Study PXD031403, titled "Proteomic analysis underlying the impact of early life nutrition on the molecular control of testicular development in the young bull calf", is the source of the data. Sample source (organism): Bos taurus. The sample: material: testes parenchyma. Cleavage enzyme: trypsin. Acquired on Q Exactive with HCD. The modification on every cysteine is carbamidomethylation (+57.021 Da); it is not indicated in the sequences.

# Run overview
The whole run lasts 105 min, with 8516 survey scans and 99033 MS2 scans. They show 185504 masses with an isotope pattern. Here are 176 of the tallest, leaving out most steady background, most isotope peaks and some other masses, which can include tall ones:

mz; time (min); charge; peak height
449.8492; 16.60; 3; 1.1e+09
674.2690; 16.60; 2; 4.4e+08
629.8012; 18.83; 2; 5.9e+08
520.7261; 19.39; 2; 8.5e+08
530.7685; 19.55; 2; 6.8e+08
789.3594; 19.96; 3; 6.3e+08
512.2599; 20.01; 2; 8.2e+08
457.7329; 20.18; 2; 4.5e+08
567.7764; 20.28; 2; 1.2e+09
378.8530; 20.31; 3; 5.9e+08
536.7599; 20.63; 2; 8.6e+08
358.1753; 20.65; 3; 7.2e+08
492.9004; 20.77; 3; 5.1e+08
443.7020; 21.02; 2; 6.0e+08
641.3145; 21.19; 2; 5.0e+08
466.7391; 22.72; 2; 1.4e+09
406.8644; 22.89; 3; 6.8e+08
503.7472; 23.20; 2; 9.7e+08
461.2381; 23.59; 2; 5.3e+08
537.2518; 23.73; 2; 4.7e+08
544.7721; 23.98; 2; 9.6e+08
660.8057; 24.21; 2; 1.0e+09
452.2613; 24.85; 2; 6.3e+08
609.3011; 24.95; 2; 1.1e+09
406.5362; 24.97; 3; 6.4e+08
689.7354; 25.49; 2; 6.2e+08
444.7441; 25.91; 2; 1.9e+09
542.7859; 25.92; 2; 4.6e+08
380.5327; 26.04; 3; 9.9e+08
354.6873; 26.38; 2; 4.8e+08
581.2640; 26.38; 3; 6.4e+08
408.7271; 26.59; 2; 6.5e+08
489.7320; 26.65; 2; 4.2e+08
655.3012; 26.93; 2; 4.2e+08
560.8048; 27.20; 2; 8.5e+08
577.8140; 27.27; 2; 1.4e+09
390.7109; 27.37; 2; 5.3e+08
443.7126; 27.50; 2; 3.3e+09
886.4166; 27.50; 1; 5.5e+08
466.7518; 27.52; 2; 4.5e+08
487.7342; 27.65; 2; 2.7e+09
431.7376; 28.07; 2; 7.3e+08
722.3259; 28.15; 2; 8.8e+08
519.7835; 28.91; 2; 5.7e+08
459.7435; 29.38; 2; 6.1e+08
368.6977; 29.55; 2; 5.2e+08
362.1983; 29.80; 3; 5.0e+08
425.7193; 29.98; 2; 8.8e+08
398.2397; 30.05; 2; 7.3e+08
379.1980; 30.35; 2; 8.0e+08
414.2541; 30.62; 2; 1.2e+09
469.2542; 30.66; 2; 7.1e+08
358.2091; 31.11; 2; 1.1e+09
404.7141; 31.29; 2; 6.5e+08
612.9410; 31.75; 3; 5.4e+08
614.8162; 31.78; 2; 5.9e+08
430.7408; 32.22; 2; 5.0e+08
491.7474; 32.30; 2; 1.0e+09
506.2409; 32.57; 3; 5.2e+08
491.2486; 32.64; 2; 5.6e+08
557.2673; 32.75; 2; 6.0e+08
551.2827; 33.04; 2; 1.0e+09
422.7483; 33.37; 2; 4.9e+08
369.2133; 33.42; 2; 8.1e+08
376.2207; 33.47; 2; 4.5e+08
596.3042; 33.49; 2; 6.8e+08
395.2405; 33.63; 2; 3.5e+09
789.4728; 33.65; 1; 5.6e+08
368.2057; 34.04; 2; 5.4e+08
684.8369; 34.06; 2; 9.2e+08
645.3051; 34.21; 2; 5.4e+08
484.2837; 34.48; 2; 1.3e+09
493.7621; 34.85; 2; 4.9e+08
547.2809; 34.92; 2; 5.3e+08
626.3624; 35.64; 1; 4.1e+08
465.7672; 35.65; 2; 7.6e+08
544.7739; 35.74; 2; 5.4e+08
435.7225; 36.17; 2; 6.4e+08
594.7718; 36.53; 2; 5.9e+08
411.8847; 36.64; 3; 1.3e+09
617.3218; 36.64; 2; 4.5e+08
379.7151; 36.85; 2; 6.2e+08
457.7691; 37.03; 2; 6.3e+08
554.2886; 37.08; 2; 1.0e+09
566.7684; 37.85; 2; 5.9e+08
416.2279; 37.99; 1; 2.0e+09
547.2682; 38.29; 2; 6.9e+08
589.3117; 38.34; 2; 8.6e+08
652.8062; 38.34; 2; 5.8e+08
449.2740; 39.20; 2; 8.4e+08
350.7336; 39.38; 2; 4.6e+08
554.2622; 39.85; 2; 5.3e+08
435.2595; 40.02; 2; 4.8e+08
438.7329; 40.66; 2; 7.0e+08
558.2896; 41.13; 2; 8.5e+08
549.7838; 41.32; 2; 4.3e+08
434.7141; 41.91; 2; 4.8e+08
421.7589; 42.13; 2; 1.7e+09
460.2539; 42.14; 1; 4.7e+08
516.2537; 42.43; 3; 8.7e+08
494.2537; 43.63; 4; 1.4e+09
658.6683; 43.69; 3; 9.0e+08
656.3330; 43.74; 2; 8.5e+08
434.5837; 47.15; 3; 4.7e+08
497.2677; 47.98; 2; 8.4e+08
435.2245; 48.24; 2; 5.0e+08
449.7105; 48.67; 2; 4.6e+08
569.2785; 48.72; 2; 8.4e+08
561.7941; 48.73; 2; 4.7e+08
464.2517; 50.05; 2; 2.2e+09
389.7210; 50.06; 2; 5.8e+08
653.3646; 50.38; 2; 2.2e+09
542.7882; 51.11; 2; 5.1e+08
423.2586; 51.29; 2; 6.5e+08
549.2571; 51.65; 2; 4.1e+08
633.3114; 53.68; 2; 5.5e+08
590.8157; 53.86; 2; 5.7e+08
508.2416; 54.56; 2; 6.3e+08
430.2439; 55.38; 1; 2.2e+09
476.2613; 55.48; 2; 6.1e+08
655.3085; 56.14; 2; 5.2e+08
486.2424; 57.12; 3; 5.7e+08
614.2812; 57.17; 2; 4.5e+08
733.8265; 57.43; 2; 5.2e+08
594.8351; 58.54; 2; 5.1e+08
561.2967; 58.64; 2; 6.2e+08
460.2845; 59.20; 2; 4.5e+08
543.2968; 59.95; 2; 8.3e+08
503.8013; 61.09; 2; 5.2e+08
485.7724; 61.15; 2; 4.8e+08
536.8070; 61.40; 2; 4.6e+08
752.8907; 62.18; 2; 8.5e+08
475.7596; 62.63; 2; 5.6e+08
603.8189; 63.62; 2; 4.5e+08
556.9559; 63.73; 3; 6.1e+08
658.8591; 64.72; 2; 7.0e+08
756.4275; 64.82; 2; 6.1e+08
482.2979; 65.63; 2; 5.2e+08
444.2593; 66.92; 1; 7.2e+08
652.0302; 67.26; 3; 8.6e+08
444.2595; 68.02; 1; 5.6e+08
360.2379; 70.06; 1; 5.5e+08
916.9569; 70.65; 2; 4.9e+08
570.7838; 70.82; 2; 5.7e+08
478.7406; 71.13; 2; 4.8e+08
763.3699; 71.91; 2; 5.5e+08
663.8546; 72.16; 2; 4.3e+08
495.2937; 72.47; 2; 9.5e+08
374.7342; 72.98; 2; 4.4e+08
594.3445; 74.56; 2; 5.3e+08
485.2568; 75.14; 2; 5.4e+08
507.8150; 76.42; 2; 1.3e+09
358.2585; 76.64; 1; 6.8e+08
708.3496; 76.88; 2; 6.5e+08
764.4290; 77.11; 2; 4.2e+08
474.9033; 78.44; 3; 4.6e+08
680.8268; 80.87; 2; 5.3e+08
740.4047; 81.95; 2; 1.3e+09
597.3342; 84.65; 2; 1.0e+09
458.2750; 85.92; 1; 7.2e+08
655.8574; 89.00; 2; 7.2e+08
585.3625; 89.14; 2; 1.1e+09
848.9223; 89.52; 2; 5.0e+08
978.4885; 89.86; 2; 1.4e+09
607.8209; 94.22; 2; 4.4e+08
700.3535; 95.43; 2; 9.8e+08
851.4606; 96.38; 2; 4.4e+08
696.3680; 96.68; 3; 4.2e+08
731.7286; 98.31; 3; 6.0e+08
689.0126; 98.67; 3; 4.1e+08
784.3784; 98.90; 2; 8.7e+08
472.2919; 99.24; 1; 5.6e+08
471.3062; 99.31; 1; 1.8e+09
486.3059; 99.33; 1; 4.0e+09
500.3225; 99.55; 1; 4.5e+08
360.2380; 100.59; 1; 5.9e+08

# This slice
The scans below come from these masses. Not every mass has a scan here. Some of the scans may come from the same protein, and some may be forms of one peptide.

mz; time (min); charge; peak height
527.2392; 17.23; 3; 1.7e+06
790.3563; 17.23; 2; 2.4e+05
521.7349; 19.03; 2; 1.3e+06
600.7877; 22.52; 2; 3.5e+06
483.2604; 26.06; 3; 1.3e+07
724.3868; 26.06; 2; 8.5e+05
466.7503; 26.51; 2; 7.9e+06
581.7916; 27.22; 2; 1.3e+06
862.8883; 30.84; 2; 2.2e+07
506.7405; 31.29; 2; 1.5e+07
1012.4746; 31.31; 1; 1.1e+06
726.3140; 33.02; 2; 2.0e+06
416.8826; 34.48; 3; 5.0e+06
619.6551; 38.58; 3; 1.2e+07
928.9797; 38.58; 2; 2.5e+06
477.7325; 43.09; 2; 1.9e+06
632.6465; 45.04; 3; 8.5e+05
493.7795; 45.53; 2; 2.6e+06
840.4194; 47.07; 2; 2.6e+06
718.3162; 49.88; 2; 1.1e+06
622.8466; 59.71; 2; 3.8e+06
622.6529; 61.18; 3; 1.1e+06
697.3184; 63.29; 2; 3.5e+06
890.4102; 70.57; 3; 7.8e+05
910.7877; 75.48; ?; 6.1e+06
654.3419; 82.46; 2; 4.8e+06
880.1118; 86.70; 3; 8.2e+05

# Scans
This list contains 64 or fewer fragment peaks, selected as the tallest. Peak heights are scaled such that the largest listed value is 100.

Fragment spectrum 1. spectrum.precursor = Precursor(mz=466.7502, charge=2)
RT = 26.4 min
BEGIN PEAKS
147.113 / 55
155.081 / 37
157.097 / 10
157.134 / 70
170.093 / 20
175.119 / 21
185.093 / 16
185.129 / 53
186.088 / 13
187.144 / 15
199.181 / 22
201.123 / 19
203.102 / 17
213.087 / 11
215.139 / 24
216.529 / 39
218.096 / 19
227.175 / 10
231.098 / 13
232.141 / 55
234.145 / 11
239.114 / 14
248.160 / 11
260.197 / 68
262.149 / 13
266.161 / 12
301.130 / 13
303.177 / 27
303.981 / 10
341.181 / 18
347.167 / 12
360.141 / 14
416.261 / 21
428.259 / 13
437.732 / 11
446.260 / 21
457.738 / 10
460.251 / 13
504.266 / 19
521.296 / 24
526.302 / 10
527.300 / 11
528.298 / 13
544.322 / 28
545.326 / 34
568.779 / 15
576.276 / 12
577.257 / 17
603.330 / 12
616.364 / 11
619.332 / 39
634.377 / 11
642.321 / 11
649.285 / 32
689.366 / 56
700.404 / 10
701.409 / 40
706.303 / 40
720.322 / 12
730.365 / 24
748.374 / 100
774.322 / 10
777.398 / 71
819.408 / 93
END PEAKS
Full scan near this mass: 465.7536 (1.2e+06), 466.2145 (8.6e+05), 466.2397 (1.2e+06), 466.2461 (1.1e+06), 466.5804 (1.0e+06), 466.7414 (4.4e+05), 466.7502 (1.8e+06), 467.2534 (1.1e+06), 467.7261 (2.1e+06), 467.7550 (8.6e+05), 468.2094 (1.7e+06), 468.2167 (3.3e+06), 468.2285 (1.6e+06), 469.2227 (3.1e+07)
Top candidate: LAETEEIK
Estimated probability: 99%
Competing matches: none found
Annotation:
ion	m/z
y1	147.113
a2	157.134
b2	185.129
y2	260.197
int. ETE	360.141
y5	619.332
y6-H2O	730.365
y6	748.374
y7	819.408

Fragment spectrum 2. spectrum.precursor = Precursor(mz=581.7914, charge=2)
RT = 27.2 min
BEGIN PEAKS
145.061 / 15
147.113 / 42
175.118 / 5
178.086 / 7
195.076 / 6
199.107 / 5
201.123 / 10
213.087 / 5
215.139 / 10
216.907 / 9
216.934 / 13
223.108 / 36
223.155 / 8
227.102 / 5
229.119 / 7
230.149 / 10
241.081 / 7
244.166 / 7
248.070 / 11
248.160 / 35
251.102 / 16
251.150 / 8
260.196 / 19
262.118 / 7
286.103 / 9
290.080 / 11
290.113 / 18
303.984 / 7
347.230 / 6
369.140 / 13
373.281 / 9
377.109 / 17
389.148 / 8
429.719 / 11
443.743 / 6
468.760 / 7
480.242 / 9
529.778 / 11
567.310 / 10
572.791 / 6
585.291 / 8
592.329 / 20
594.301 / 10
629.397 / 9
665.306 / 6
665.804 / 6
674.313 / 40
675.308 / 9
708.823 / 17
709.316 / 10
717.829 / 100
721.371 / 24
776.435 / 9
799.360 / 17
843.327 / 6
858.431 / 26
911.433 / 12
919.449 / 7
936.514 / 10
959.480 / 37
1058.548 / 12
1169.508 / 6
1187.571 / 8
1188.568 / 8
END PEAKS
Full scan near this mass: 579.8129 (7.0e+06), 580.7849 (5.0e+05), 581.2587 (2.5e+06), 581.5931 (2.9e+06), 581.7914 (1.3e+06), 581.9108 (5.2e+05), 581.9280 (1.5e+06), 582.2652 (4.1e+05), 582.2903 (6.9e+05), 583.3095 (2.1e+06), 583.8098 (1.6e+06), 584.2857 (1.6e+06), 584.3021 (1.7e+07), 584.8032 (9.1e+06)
Top candidate: EEQM(+15.99)QQILK
Estimated probability: 90%
Competing matches: none found
Annotation:
ion	m/z
y1	147.113
b2-H2O	241.081
y2	260.196
b3-H2O	369.140
y3	373.281
precursor-H2O++	572.791
y5	629.397
y6	776.435
Another precursor seems to contribute: GSYSCEVTHEGSTVTK, 3+, precursor 581.26. Ions: b2 145.061, y2 248.160, y3 347.230, y6 592.329, y7 721.371, y8 858.431, y9 959.480, y10 1058.548

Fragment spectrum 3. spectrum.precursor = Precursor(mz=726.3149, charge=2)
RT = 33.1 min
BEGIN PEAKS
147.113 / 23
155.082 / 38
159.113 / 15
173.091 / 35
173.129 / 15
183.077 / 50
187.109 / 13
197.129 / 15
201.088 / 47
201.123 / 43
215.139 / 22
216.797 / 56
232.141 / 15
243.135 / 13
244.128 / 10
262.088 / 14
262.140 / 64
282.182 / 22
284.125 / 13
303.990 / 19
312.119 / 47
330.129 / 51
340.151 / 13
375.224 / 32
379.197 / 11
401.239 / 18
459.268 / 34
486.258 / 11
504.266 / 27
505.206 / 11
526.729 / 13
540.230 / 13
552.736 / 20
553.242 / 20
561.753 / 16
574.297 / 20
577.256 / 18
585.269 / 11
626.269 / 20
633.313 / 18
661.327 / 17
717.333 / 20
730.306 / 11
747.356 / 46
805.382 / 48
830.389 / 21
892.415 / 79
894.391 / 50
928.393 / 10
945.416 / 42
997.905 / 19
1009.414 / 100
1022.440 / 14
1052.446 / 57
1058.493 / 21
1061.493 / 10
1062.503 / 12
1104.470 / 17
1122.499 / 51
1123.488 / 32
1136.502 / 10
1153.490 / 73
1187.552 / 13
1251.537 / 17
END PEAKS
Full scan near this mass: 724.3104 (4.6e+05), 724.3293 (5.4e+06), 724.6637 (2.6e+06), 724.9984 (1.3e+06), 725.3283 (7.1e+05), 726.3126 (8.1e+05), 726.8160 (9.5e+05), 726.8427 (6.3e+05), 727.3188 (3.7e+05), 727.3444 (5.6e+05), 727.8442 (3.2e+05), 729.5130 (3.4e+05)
Top candidate: EAELDM(+15.99)NEELDK
Estimated probability: 99%
Competing matches: none found
Annotation:
ion	m/z
y1	147.113
a2	173.091
b2-H2O	183.077
b2	201.088
int. EL-CO	215.139
int. EL	243.135
y2-H2O	244.128
y2	262.140
b3-H2O	312.119
b3	330.129
y3	375.224
y4-H2O	486.258
y4	504.266
y8++	505.206
b5-H2O	540.230
y9-NH3++	553.242
y9++	561.753
y10++	626.269
y5	633.313
y6	747.356
y7-CH4SO	830.389
y7	894.391
y8-CH4SO	945.416
y8	1009.414
y9-CH4SO	1058.493
y9	1122.499
y10	1251.537

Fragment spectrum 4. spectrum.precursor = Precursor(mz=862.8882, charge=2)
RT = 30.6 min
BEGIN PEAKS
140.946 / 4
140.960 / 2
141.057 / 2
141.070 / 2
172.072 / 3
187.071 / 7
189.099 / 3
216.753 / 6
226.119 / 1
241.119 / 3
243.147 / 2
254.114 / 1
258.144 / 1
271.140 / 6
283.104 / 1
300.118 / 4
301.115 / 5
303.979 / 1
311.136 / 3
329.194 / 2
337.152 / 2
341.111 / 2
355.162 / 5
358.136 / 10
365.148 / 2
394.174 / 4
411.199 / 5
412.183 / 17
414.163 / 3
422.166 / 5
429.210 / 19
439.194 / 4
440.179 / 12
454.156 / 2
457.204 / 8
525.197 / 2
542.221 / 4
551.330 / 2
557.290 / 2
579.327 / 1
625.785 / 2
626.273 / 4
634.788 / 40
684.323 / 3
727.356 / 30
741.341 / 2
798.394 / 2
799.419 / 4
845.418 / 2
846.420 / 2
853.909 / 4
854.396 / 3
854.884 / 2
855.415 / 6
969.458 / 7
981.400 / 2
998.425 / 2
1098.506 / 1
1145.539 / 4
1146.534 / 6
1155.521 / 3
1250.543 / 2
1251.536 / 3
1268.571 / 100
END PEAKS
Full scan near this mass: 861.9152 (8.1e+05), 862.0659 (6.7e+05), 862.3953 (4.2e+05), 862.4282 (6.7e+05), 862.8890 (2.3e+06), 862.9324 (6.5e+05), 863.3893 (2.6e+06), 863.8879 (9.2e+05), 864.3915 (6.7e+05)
Top candidate: not identified

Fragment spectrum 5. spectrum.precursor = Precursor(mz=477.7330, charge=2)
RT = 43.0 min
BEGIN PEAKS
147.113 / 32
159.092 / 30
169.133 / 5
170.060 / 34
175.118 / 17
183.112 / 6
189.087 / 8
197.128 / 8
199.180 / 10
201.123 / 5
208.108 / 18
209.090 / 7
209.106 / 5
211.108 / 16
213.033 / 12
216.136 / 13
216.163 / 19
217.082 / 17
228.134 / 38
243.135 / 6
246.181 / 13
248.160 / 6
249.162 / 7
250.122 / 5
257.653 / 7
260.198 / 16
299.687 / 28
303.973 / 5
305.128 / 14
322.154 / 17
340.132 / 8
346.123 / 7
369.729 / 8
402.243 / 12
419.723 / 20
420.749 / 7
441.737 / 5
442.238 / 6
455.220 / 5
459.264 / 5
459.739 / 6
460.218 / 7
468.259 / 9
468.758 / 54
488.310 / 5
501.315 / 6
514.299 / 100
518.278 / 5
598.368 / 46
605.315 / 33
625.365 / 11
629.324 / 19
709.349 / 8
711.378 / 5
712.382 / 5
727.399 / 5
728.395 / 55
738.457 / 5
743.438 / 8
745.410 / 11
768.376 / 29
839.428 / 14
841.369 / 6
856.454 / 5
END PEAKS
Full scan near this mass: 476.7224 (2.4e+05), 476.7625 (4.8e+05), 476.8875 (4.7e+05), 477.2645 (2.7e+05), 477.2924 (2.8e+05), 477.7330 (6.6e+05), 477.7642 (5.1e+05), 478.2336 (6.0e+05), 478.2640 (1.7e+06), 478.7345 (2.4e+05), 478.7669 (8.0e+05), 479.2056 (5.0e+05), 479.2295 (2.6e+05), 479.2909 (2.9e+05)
Top candidate: WYSEELK
Estimated probability: 99%
Competing matches: none found
Annotation:
ion	m/z
y1	147.113
Imm-W	159.092
y2	260.198
a2	322.154
y4	518.278
y5	605.315
y6	768.376

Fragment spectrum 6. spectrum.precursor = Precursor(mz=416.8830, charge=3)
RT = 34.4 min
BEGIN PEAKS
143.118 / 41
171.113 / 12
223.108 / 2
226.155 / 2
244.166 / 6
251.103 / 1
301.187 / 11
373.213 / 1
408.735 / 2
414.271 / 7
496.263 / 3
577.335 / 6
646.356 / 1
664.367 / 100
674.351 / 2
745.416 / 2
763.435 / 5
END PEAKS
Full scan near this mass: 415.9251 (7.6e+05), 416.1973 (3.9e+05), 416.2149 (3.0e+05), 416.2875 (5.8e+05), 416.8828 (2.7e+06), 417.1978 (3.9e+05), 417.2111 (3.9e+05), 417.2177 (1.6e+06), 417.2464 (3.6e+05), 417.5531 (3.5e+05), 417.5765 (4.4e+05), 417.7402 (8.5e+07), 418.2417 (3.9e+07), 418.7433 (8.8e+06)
Top candidate: DGPAVALEPSHR
Estimated probability: 60%
Competing matches: none found
Annotation:
ion	m/z
y4	496.263
Another precursor seems to contribute: AVSYLGPK, 2+, precursor 417.74. Ions: b2 171.113, y2 244.166, y3 301.187, y4 414.271, y5 577.335, y6 664.367, y7 763.435

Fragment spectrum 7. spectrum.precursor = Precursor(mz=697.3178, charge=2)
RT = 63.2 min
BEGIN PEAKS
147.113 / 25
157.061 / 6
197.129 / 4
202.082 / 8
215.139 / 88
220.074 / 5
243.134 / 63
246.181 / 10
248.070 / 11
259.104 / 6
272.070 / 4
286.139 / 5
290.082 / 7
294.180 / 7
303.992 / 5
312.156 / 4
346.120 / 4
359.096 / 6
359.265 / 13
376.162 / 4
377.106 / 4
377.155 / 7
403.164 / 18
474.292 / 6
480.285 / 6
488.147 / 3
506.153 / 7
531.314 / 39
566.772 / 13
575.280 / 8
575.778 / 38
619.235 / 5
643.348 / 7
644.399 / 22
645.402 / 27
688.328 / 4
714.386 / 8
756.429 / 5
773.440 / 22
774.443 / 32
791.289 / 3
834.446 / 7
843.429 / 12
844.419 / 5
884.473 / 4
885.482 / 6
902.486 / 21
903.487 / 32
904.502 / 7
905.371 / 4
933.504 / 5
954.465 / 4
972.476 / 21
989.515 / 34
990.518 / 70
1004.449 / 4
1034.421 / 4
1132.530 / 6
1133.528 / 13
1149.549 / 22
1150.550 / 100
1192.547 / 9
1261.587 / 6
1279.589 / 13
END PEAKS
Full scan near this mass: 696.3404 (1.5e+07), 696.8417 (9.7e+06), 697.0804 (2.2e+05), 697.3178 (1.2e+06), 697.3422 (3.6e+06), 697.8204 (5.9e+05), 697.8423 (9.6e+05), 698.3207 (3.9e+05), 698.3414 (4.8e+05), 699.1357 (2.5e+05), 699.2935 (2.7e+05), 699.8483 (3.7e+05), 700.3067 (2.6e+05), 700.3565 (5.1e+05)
Top candidate: SNGYEEAYSVFK
Estimated probability: 90%
Competing matches: none found
Annotation:
ion	m/z
y1	147.113
b2	202.082
b3	259.104
y2	294.180
y4	480.285
y5	643.348
y6	714.386
y7	843.429
y8-H2O	954.465
y8	972.476
y10	1192.547

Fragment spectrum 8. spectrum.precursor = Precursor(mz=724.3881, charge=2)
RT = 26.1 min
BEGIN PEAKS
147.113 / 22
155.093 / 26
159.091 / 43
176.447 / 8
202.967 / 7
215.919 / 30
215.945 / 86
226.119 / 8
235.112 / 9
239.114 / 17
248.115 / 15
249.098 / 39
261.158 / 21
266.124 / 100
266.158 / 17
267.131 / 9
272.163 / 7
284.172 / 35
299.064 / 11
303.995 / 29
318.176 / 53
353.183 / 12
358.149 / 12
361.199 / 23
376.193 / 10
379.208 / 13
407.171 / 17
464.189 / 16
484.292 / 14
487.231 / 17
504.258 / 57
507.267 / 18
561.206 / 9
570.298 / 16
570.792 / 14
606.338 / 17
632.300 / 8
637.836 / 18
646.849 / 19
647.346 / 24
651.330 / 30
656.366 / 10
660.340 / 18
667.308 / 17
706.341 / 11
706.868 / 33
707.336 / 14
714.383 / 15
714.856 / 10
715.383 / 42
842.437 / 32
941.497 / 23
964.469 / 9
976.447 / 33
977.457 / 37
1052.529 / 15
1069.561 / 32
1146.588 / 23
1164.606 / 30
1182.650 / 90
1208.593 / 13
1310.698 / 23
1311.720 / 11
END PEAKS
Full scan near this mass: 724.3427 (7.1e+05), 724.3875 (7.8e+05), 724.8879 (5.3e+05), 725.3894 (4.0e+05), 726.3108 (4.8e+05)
Top candidate: HQLQVQTESLHK
Estimated probability: 99%
Competing matches: none found
Annotation:
ion	m/z
y1	147.113
b2-H2O	248.115
b2-NH3	249.098
b2	266.124
y2	284.172
b3-H2O	361.199
b3	379.208
y4	484.292
b4	507.267
b5	606.338
y11-H2O++	646.849
y11-NH3++	647.346
b11++	651.330
y6	714.383
precursor-H2O++	715.383
y7	842.437
y8	941.497
b8	964.469
y9-NH3	1052.529
y9	1069.561
b10-H2O	1146.588
b10	1164.606
y10	1182.650
y11	1310.698

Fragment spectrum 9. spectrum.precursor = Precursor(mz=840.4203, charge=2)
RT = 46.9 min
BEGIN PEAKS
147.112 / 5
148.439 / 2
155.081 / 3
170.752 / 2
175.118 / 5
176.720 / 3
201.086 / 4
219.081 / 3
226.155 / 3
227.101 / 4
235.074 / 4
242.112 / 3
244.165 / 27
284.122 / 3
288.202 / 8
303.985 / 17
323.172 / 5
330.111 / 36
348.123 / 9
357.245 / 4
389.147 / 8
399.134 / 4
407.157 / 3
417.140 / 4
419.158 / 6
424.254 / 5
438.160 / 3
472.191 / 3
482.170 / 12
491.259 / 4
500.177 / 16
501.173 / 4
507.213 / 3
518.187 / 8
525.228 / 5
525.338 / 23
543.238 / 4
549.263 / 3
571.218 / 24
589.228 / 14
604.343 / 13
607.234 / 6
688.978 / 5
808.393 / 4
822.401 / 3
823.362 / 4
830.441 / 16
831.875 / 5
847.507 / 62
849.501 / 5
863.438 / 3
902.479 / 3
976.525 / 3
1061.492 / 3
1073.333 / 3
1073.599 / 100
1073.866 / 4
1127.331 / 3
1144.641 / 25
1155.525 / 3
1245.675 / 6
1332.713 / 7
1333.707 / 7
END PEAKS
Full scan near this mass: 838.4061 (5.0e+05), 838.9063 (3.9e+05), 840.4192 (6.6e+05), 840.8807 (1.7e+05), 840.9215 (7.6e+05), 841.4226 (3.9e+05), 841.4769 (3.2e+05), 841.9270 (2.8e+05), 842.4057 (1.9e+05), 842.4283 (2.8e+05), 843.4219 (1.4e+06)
Top candidate: EAM(+15.99)STAPEPPQPALPK
Estimated probability: 99%
Competing matches: none found
Annotation:
ion	m/z
y1	147.112
b2	201.086
int. AM(+15.99)	219.081
y2-H2O	226.155
int. PE	227.101
int. M(+15.99)S	235.074
y2	244.165
b3-CH4SO	284.122
int. PPQ	323.172
b3-H2O	330.111
b3	348.123
y3	357.245
int. AM(+15.99)ST	407.157
b4-H2O	417.140
y8++	424.254
int. PPQPA	491.259
b5-H2O	518.187
y5	525.338
b6-CH4SO	543.238
int. PEPPQ	549.263
b6-H2O	589.228
int. PPQPAL	604.343
b6	607.234
y8	847.507
y10	1073.599
y11	1144.641
y12	1245.675
y13	1332.713
y13 isotope	1333.707

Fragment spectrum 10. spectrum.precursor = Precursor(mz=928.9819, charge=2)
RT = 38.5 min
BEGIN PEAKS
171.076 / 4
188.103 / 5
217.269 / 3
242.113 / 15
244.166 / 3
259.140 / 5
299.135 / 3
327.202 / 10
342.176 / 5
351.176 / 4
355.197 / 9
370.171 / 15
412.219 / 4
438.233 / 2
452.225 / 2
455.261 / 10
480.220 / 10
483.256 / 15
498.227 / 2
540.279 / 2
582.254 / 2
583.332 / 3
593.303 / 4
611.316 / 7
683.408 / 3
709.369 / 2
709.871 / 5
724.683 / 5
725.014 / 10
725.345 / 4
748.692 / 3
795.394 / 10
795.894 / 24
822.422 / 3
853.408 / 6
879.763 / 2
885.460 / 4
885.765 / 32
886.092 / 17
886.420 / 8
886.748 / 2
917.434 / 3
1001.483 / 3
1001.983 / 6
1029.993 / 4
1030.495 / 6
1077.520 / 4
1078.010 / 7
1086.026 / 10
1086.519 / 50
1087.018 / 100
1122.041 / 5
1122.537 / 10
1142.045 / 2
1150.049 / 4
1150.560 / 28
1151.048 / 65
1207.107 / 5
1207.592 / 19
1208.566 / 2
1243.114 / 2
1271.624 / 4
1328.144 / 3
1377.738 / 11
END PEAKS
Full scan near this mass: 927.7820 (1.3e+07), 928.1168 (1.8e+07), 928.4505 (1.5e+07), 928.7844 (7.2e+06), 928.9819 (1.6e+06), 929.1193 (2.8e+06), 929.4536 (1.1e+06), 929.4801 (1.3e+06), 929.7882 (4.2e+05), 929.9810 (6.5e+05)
Top candidate: VNHEPEPAGAATPGATLPK
Estimated probability: 90%
Competing matches: none found
Annotation:
ion	m/z
y2	244.166
b3	351.176
a4	452.225
b4	480.220
y7	683.408
y17++	822.422
y15	1377.738

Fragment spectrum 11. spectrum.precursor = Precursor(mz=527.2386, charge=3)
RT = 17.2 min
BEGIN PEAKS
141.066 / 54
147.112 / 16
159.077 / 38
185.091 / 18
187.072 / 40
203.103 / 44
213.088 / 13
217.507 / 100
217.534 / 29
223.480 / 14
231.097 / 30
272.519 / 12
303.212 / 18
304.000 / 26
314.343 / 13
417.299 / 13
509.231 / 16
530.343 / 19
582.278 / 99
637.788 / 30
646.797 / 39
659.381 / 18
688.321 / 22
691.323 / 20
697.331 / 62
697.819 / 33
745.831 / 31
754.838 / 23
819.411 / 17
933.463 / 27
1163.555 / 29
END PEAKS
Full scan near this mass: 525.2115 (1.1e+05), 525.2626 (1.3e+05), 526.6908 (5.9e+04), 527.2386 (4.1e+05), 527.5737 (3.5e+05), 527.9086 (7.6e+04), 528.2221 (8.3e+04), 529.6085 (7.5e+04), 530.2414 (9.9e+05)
Top candidate: ADTETENCENIRK
Estimated probability: 99%
Competing matches: none found
Annotation:
ion	m/z
y1	147.112
a2	159.077
b2	187.072
int. TE-CO	203.103
int. TE-H2O	213.088
int. TE	231.097
y2	303.212
y4	530.343
y9++	582.278
y10-H2O++	637.788
y10++	646.797
y5	659.381
y11-H2O++	688.321
y11++	697.331
y12-H2O++	745.831
y12++	754.838
y6	819.411
y7	933.463
y9	1163.555

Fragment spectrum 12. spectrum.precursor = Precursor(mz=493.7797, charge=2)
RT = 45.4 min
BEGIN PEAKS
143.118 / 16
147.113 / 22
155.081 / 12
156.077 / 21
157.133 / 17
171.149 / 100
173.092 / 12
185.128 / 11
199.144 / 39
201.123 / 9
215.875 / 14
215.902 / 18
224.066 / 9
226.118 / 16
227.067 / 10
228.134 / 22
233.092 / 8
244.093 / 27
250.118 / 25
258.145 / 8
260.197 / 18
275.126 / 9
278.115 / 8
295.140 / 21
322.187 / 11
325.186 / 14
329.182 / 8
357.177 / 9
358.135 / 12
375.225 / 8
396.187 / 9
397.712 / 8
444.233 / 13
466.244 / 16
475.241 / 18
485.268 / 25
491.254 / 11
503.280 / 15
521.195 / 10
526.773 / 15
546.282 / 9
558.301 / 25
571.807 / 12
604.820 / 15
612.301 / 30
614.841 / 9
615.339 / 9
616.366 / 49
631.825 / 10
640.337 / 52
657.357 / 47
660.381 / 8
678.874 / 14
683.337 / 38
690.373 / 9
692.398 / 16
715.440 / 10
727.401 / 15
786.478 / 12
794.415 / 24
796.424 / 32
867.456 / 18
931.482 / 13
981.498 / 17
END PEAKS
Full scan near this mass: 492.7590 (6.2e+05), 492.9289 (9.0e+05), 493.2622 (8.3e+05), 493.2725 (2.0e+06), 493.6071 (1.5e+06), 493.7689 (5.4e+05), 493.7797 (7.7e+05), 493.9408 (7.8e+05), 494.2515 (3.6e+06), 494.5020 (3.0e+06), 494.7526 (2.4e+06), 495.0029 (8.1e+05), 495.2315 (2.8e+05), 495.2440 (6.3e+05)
Top candidate: EAAVIQDLK
Estimated probability: 90%
Competing matches: none found
Annotation:
ion	m/z
y1	147.113
a2	173.092
y2	260.197
y3	375.225
precursor-NH3++	485.268
y4	503.280
y5	616.366
y6	715.440
y7	786.478
Another precursor seems to contribute: VVAGVANALAHRYH, 3+, precursor 493.27. Ions: y1 156.077, b2 199.144, y3 475.241, y4 612.301, y5 683.337, y6 796.424, y7 867.456, y8 981.498

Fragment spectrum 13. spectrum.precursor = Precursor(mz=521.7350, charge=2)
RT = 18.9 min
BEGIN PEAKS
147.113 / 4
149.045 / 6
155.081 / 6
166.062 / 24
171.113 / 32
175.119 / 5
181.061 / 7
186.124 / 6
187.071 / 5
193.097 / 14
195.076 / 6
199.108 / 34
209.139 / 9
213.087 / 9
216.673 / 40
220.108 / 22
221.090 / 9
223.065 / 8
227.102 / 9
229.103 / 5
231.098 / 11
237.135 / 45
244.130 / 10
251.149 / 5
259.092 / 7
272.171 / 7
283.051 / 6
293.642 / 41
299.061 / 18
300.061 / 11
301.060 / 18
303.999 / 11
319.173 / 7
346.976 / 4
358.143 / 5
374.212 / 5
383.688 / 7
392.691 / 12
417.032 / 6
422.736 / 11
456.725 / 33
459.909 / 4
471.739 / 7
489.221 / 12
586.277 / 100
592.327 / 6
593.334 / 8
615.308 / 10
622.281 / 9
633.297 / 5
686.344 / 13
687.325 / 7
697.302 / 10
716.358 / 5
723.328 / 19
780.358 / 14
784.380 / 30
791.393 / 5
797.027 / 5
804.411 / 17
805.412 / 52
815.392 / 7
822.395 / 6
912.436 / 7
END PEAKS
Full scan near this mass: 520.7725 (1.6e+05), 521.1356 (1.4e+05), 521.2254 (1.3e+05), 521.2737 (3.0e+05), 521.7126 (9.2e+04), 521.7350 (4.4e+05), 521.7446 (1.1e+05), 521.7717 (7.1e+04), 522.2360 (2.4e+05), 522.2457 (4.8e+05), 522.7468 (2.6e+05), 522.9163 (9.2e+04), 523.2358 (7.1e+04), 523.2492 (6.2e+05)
Top candidate: EEPTPGCPR
Estimated probability: 99%
Competing matches: none found
Annotation:
ion	m/z
y1	175.119
a2	231.098
b2	259.092
y2	272.171
y5++	293.642
y7-H2O++	383.688
y7++	392.691
y4	489.221
y5	586.277
y6	687.325
y7	784.380

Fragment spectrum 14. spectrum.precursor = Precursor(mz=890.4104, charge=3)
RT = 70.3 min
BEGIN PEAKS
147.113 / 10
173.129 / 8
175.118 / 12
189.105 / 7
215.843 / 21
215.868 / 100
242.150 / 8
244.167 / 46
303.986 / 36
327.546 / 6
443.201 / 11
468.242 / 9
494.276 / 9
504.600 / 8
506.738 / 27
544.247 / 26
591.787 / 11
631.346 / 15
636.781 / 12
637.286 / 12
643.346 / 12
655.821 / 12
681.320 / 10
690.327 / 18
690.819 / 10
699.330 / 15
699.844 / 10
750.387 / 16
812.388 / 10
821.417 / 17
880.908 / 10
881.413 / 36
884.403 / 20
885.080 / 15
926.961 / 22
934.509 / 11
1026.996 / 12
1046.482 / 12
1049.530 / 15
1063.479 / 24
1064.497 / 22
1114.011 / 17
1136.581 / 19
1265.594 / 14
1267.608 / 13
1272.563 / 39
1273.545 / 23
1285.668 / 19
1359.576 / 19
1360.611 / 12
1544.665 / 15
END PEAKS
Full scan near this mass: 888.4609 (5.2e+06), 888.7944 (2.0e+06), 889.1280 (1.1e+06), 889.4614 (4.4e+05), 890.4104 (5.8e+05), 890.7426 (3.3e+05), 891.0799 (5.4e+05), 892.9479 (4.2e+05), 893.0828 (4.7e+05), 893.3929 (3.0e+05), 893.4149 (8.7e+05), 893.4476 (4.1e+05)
Top candidate: ASFHTPFSHLGQSPEGCSSYTFPK
Estimated probability: 90%
Competing matches: none found
Annotation:
ion	m/z
y1	147.113
y2	244.167
b4	443.201
b9++	506.738
b5	544.247
b11++	591.787
y11++	636.781
y11++ isotope	637.286
b12++	655.821
b13-H2O++	690.327
b13-NH3++	690.819
b13++	699.330
b15++	812.388
precursor-H2O+++	884.403
y9	1046.482
y19++	1063.479
y20++	1114.011
y11	1272.563
y12	1359.576
y14	1544.665

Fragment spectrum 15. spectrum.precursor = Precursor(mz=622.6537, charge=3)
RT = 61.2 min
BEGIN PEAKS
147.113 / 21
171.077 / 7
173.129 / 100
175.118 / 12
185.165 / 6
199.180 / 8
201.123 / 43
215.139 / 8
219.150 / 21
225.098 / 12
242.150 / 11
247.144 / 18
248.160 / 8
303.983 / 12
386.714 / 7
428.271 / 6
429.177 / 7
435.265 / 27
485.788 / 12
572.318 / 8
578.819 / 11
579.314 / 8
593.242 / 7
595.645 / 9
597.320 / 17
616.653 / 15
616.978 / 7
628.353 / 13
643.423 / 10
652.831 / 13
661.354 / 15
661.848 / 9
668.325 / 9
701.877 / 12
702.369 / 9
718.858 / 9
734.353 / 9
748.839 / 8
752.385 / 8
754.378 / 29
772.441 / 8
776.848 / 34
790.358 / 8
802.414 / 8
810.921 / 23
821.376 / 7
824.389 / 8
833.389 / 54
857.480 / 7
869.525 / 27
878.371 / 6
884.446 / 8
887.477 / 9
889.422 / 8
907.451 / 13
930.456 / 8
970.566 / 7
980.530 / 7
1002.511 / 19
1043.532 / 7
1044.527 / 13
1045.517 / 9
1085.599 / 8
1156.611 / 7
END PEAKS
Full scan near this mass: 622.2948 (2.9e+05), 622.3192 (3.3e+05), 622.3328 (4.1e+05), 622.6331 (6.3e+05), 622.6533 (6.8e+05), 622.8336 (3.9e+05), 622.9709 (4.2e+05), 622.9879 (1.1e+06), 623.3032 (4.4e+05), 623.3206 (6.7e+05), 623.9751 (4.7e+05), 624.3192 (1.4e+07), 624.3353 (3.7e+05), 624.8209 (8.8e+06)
Top candidate: QSFTM(+15.99)VADTPENLRLK
Estimated probability: 99%
Competing matches: none found
Annotation:
ion	m/z
y1	147.113
y7++	435.265
y8++	485.788
y10++	578.819
b5-H2O	593.242
precursor-H2O+++	616.653
precursor-NH3+++	616.978
y11++	628.353
y5	643.423
y12++	701.877
y13++	752.385
y7	869.525
b8-H2O	878.371
y8	970.566
y9	1085.599
y10	1156.611

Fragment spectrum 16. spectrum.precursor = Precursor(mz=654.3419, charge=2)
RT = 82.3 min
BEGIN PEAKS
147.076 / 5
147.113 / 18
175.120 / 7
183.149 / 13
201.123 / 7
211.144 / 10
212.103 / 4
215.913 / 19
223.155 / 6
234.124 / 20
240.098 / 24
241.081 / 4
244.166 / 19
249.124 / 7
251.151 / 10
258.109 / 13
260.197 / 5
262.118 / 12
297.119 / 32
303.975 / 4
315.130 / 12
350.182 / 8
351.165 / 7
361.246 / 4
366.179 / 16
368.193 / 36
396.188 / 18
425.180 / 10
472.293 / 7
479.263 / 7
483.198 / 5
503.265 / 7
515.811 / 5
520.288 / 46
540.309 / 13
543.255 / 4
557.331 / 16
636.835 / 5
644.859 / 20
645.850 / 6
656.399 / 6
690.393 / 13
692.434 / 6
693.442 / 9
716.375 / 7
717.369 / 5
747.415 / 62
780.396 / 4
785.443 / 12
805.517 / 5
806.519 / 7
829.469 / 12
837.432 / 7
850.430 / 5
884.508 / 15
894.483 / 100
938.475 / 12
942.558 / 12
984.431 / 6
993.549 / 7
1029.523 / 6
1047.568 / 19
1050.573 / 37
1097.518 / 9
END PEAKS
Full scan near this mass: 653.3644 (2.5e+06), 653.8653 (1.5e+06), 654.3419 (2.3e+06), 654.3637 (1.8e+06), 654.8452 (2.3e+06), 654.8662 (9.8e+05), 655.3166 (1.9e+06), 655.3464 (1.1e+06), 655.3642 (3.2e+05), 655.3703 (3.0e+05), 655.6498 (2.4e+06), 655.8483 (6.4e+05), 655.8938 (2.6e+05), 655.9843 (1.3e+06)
Top candidate: EQGVFGGIPTFR
Estimated probability: 99%
Competing matches: none found
Annotation:
ion	m/z
y1	175.120
int. IP-CO	183.149
int. IP	211.144
b2-H2O	240.098
b2-NH3	241.081
int. TF	249.124
b2	258.109
int. FGG	262.118
b3-H2O	297.119
b3	315.130
b4-H2O	396.188
y4-NH3	503.265
y4	520.288
b5-H2O	543.255
y6	690.393
y7	747.415
y8	894.483
y9	993.549
y10	1050.573

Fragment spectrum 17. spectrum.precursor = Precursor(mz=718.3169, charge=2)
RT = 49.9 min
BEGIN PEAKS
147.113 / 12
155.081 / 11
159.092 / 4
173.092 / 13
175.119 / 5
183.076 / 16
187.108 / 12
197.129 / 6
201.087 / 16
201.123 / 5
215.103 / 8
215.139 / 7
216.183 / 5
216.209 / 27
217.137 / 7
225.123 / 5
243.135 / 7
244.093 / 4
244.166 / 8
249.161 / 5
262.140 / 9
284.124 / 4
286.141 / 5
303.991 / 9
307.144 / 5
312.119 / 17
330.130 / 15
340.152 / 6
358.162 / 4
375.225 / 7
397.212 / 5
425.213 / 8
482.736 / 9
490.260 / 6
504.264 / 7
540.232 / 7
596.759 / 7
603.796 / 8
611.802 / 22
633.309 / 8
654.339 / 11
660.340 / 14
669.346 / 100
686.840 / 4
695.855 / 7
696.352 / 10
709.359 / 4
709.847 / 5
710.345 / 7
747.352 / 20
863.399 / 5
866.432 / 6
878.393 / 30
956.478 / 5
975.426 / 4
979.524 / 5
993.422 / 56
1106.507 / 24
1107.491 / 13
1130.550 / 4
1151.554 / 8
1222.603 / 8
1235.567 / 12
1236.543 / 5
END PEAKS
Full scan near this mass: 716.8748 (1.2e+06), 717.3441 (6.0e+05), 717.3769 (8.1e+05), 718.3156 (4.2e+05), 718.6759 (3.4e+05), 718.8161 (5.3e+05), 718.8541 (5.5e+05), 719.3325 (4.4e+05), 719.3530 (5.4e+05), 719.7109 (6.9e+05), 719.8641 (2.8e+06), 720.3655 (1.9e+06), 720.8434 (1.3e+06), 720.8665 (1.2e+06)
Compared with scan 3, this peptide measures about 16.00 Da lighter. Recurring here: that scan's b2, b3, y1, y2, y3, y4, y5 and y6. Shifted by that mass: that scan's y7 to 878.393, y8 to 993.422, y9 to 1106.507.
Top candidate: EAELDMNEELDK
Estimated probability: 99%
Competing matches: none found
Annotation:
ion	m/z
y1	147.113
a2	173.092
b2-H2O	183.076
b2	201.087
y2	262.140
b3-H2O	312.119
b3	330.130
int. ELD-H2O	340.152
int. ELD	358.162
y3	375.225
y4	504.264
b5-H2O	540.232
y5	633.309
y6	747.352
y7	878.393
y8	993.422
y9	1106.507

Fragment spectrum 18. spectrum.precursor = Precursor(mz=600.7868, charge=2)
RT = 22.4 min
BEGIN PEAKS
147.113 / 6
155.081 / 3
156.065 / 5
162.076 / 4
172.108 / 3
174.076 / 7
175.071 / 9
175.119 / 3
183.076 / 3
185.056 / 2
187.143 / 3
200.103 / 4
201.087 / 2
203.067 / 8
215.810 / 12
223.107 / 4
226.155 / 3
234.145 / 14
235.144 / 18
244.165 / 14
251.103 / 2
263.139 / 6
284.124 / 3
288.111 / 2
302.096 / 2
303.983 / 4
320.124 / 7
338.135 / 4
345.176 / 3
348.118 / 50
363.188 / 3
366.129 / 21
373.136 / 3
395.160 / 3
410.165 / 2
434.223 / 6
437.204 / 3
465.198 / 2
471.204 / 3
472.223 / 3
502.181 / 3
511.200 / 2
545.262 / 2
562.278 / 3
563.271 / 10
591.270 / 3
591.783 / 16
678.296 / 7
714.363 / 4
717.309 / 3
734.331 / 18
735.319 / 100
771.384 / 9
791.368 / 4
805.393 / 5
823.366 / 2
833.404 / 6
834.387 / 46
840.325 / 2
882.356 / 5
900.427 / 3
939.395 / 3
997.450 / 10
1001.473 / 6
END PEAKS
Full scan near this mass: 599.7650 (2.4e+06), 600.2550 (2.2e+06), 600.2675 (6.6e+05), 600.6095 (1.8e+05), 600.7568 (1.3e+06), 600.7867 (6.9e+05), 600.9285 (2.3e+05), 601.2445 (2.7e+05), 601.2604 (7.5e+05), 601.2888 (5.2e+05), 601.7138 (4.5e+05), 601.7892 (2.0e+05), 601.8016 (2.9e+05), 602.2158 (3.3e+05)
Top candidate: QATEGPCNVPK
Estimated probability: 90%
Competing matches: none found
Annotation:
ion	m/z
y1	147.113
a2	172.108
b2-NH3	183.076
b2	200.103
y2-H2O	226.155
y2	244.165
b3-NH3	284.124
precursor-H2O++	591.783
y6	714.363
y7	771.384
b8-H2O	840.325
y8	900.427
b9-H2O	939.395
y9	1001.473

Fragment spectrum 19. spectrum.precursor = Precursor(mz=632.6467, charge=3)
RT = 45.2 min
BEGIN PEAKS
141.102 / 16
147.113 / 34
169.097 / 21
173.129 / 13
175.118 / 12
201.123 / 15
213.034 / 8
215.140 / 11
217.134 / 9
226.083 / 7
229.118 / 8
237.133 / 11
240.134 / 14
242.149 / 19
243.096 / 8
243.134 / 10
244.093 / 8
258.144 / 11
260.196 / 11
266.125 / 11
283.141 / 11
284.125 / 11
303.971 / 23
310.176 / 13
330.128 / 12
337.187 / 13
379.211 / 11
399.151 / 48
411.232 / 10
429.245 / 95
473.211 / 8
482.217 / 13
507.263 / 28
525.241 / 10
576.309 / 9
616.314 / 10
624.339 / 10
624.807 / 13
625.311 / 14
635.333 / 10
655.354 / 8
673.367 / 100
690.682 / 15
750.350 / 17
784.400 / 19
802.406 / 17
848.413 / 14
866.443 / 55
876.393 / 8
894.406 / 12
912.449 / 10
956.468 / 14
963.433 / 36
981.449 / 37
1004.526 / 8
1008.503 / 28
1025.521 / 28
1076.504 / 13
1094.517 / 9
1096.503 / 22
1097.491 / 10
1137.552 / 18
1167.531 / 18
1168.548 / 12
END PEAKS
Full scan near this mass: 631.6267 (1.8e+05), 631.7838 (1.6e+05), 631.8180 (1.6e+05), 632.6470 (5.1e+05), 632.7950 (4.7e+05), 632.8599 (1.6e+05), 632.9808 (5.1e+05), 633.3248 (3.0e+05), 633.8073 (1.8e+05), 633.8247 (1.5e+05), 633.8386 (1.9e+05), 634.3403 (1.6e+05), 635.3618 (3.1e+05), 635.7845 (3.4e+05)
Top candidate: HQLQQDSGSLEPFPGQK
Estimated probability: 99%
Competing matches: none found
Annotation:
ion	m/z
y1	147.113
int. SL-CO	173.129
int. SL	201.123
int. LE-CO	215.140
int. QL	242.149
int. LE	243.134
int. QD	244.093
y2-NH3	258.144
b2	266.125
int. PGQ	283.141
y6++	337.187
b3	379.211
y4-H2O	411.232
y4	429.245
b9-H2O++	482.217
b4	507.263
y5	576.309
b5	635.333
y6	673.367
b6	750.350
y7-H2O	784.400
y7	802.406
b8-H2O	876.393
b8	894.406
b9-H2O	963.433
b9	981.449
b10-H2O	1076.504
b10	1094.517

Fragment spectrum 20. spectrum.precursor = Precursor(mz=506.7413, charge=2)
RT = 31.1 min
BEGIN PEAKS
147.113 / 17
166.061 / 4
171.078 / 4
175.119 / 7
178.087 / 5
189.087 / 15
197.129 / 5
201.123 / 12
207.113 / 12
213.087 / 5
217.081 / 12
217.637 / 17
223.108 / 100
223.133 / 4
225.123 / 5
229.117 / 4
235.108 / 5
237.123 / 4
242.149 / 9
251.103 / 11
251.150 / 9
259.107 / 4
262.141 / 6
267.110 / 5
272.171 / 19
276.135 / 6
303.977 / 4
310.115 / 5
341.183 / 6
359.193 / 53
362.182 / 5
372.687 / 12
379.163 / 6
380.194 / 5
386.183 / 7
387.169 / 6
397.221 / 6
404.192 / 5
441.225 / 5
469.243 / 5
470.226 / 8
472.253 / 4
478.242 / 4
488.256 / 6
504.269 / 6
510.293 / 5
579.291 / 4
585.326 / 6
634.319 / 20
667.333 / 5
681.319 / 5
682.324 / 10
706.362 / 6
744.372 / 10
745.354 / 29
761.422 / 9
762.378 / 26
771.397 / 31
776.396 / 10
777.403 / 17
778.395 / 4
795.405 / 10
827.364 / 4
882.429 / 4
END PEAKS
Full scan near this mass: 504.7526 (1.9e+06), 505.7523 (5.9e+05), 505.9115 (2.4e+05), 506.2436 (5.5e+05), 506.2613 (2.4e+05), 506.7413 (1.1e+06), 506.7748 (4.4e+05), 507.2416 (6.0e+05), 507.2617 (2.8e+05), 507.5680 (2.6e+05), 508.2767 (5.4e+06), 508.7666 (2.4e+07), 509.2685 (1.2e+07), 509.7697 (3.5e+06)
Top candidate: SYQFQPDK
Estimated probability: 99%
Competing matches: none found
Annotation:
ion	m/z
y1	147.113
int. PD	213.087
a2	223.108
b2	251.103
y2	262.141
int. QF	276.135
y3-H2O	341.183
y3	359.193
y6-H2O++	372.687
b3	379.163
int. QFQ	404.192
y4-H2O	469.243
y4-NH3	470.226
y5	634.319
y6-H2O	744.372
y6-NH3	745.354
y6	762.378

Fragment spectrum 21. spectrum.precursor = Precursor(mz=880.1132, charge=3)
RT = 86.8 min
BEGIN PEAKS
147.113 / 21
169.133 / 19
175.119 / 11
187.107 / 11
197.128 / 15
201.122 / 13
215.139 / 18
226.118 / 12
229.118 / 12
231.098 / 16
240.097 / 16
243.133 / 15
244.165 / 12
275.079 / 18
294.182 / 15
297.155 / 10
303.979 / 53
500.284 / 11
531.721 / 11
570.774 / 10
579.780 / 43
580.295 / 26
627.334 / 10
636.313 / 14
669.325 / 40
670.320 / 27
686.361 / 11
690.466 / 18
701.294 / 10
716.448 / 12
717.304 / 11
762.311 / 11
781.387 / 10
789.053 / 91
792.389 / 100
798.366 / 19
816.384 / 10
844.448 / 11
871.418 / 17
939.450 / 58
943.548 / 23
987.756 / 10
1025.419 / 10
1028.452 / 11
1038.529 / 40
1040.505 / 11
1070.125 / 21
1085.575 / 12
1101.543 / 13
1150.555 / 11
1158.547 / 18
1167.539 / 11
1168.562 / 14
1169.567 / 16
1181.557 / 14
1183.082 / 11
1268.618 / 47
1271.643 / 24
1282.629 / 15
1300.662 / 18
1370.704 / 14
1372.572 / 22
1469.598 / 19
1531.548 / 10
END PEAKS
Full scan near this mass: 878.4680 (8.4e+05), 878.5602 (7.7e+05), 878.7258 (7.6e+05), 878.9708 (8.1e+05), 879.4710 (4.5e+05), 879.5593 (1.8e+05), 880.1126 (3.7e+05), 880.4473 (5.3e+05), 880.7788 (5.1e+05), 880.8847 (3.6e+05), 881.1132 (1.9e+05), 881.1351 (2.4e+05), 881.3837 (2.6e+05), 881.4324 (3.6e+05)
Top candidate: KLTAQEACAQGLVTEVFPDGTFQK
Estimated probability: 90%
Competing matches: none found
Annotation:
ion	m/z
y1	147.113
b11-H2O++	570.774
b11++	579.780
b12++	636.313
y7	792.389
y8	939.450
y9	1038.529
y19-NH3++	1040.505
b10	1101.543
y10-NH3	1150.555
b11	1158.547
y11	1268.618
b12	1271.643
b13	1370.704

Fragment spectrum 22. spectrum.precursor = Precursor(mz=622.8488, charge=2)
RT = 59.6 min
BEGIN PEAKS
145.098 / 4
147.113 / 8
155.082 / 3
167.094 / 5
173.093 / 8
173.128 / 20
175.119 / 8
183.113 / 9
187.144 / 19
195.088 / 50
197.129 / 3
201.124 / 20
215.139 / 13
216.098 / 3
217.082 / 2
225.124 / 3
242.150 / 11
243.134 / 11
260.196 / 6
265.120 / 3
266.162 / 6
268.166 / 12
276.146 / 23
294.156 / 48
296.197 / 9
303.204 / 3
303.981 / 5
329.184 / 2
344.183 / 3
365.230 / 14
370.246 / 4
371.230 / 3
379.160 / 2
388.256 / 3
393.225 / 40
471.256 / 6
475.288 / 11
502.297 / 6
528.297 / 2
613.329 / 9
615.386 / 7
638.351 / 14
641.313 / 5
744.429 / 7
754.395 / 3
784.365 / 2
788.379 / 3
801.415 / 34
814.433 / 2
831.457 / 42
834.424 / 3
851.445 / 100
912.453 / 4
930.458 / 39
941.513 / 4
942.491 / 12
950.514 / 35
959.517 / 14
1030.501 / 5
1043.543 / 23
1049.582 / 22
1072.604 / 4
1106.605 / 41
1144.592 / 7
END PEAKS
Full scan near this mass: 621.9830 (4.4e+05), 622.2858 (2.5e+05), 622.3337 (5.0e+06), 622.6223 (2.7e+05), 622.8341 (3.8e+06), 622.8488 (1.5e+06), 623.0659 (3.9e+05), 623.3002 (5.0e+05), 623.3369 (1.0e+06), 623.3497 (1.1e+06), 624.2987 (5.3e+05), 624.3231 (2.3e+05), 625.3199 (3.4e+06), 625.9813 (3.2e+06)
Top candidate: ATLQSELNQIK
Estimated probability: 99%
Competing matches: none found
Annotation:
ion	m/z
a2	145.098
y1	147.113
b2-H2O	155.082
b2	173.093
y2	260.196
b3-H2O	268.166
y3-H2O	370.246
y3-NH3	371.230
y3	388.256
y8-H2O++	471.256
y4	502.297
y9-NH3++	528.297
y5	615.386
y6	744.429
y7-NH3	814.433
y7	831.457
y8-H2O	941.513
y8-NH3	942.491
y8	959.517
y9	1072.604
Another precursor seems to contribute: VTIEYYSQLK, 2+, precursor 622.33. Ions: b2 201.124, y4 475.288, y5 638.351, y6 801.415, y7 930.458, y8 1043.543, y9 1144.592

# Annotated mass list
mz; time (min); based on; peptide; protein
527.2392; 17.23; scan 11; ADTETENCENIRK; MBL
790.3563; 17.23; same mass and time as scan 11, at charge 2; ADTETENCENIRK; MBL
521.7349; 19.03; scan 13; EEPTPGCPR; CCDC86
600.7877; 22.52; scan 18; QATEGPCNVPK; ECI2
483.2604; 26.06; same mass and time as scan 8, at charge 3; HQLQVQTESLHK; EEA1
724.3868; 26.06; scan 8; HQLQVQTESLHK; EEA1
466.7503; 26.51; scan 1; LAETEEIK; EEA1
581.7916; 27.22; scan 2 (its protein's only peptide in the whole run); EEQM(+15.99)QQILK; MNAT1 (rests on one peptide)
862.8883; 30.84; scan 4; unknown; -
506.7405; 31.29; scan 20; SYQFQPDK; SCARB1
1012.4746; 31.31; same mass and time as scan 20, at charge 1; SYQFQPDK; SCARB1
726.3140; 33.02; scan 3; EAELDM(+15.99)NEELDK; PAFAH1B1
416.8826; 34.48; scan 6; DGPAVALEPSHR (uncertain); CCDC9, if the peptide is right
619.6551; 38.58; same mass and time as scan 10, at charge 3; VNHEPEPAGAATPGATLPK; BIN1
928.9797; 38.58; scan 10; VNHEPEPAGAATPGATLPK; BIN1
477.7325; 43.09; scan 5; WYSEELK; EEA1
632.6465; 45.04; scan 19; HQLQQDSGSLEPFPGQK; CCDC86
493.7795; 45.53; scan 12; EAAVIQDLK; EEA1
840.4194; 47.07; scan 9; EAM(+15.99)STAPEPPQPALPK; CCDC9
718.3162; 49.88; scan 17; EAELDMNEELDK; PAFAH1B1
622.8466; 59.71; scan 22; ATLQSELNQIK; MBL
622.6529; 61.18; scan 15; QSFTM(+15.99)VADTPENLRLK; LASP1
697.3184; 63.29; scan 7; SNGYEEAYSVFK; PAFAH1B1
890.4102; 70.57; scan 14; ASFHTPFSHLGQSPEGCSSYTFPK; ECI2
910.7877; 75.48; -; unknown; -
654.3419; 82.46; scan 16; EQGVFGGIPTFR; SCARB1
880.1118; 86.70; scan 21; KLTAQEACAQGLVTEVFPDGTFQK; ECI2

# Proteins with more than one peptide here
- Scans 1, 5, 8 and 12: 4 peptides of Early endosome antigen 1 (EEA1, A0AAA9T7M1). These scans cover residues 159-165, 258-266, 954-965 and 1181-1188 of its 1466 residues.
- Scans 3, 7 and 17: 2 peptides of Platelet-activating factor acetylhydrolase IB subunit alpha (PAFAH1B1, F6QJE8). These scans cover residues 32-43 and 45-56 of its 421 residues.
- Scans 11 and 22: 2 peptides of Mannose-binding protein C (MBL, O02659). These scans cover residues 20-32 and 114-124 of its 249 residues.
- Scans 13 and 19: 2 peptides of Coiled-coil domain-containing protein 86 (CCDC86, Q2TBX7). These scans cover residues 138-163 of its 354 residues.
- Scans 14, 18 and 21: 3 peptides of Enoyl-CoA delta isomerase 2 (ECI2, F1MWY9). These scans cover residues 70-80, 265-288 and 304-327 of its 393 residues.
- Scans 16 and 20: 2 peptides of Scavenger receptor class B member 1 (SCARB1, O18824). These scans cover residues 118-125 and 289-300 of its 509 residues.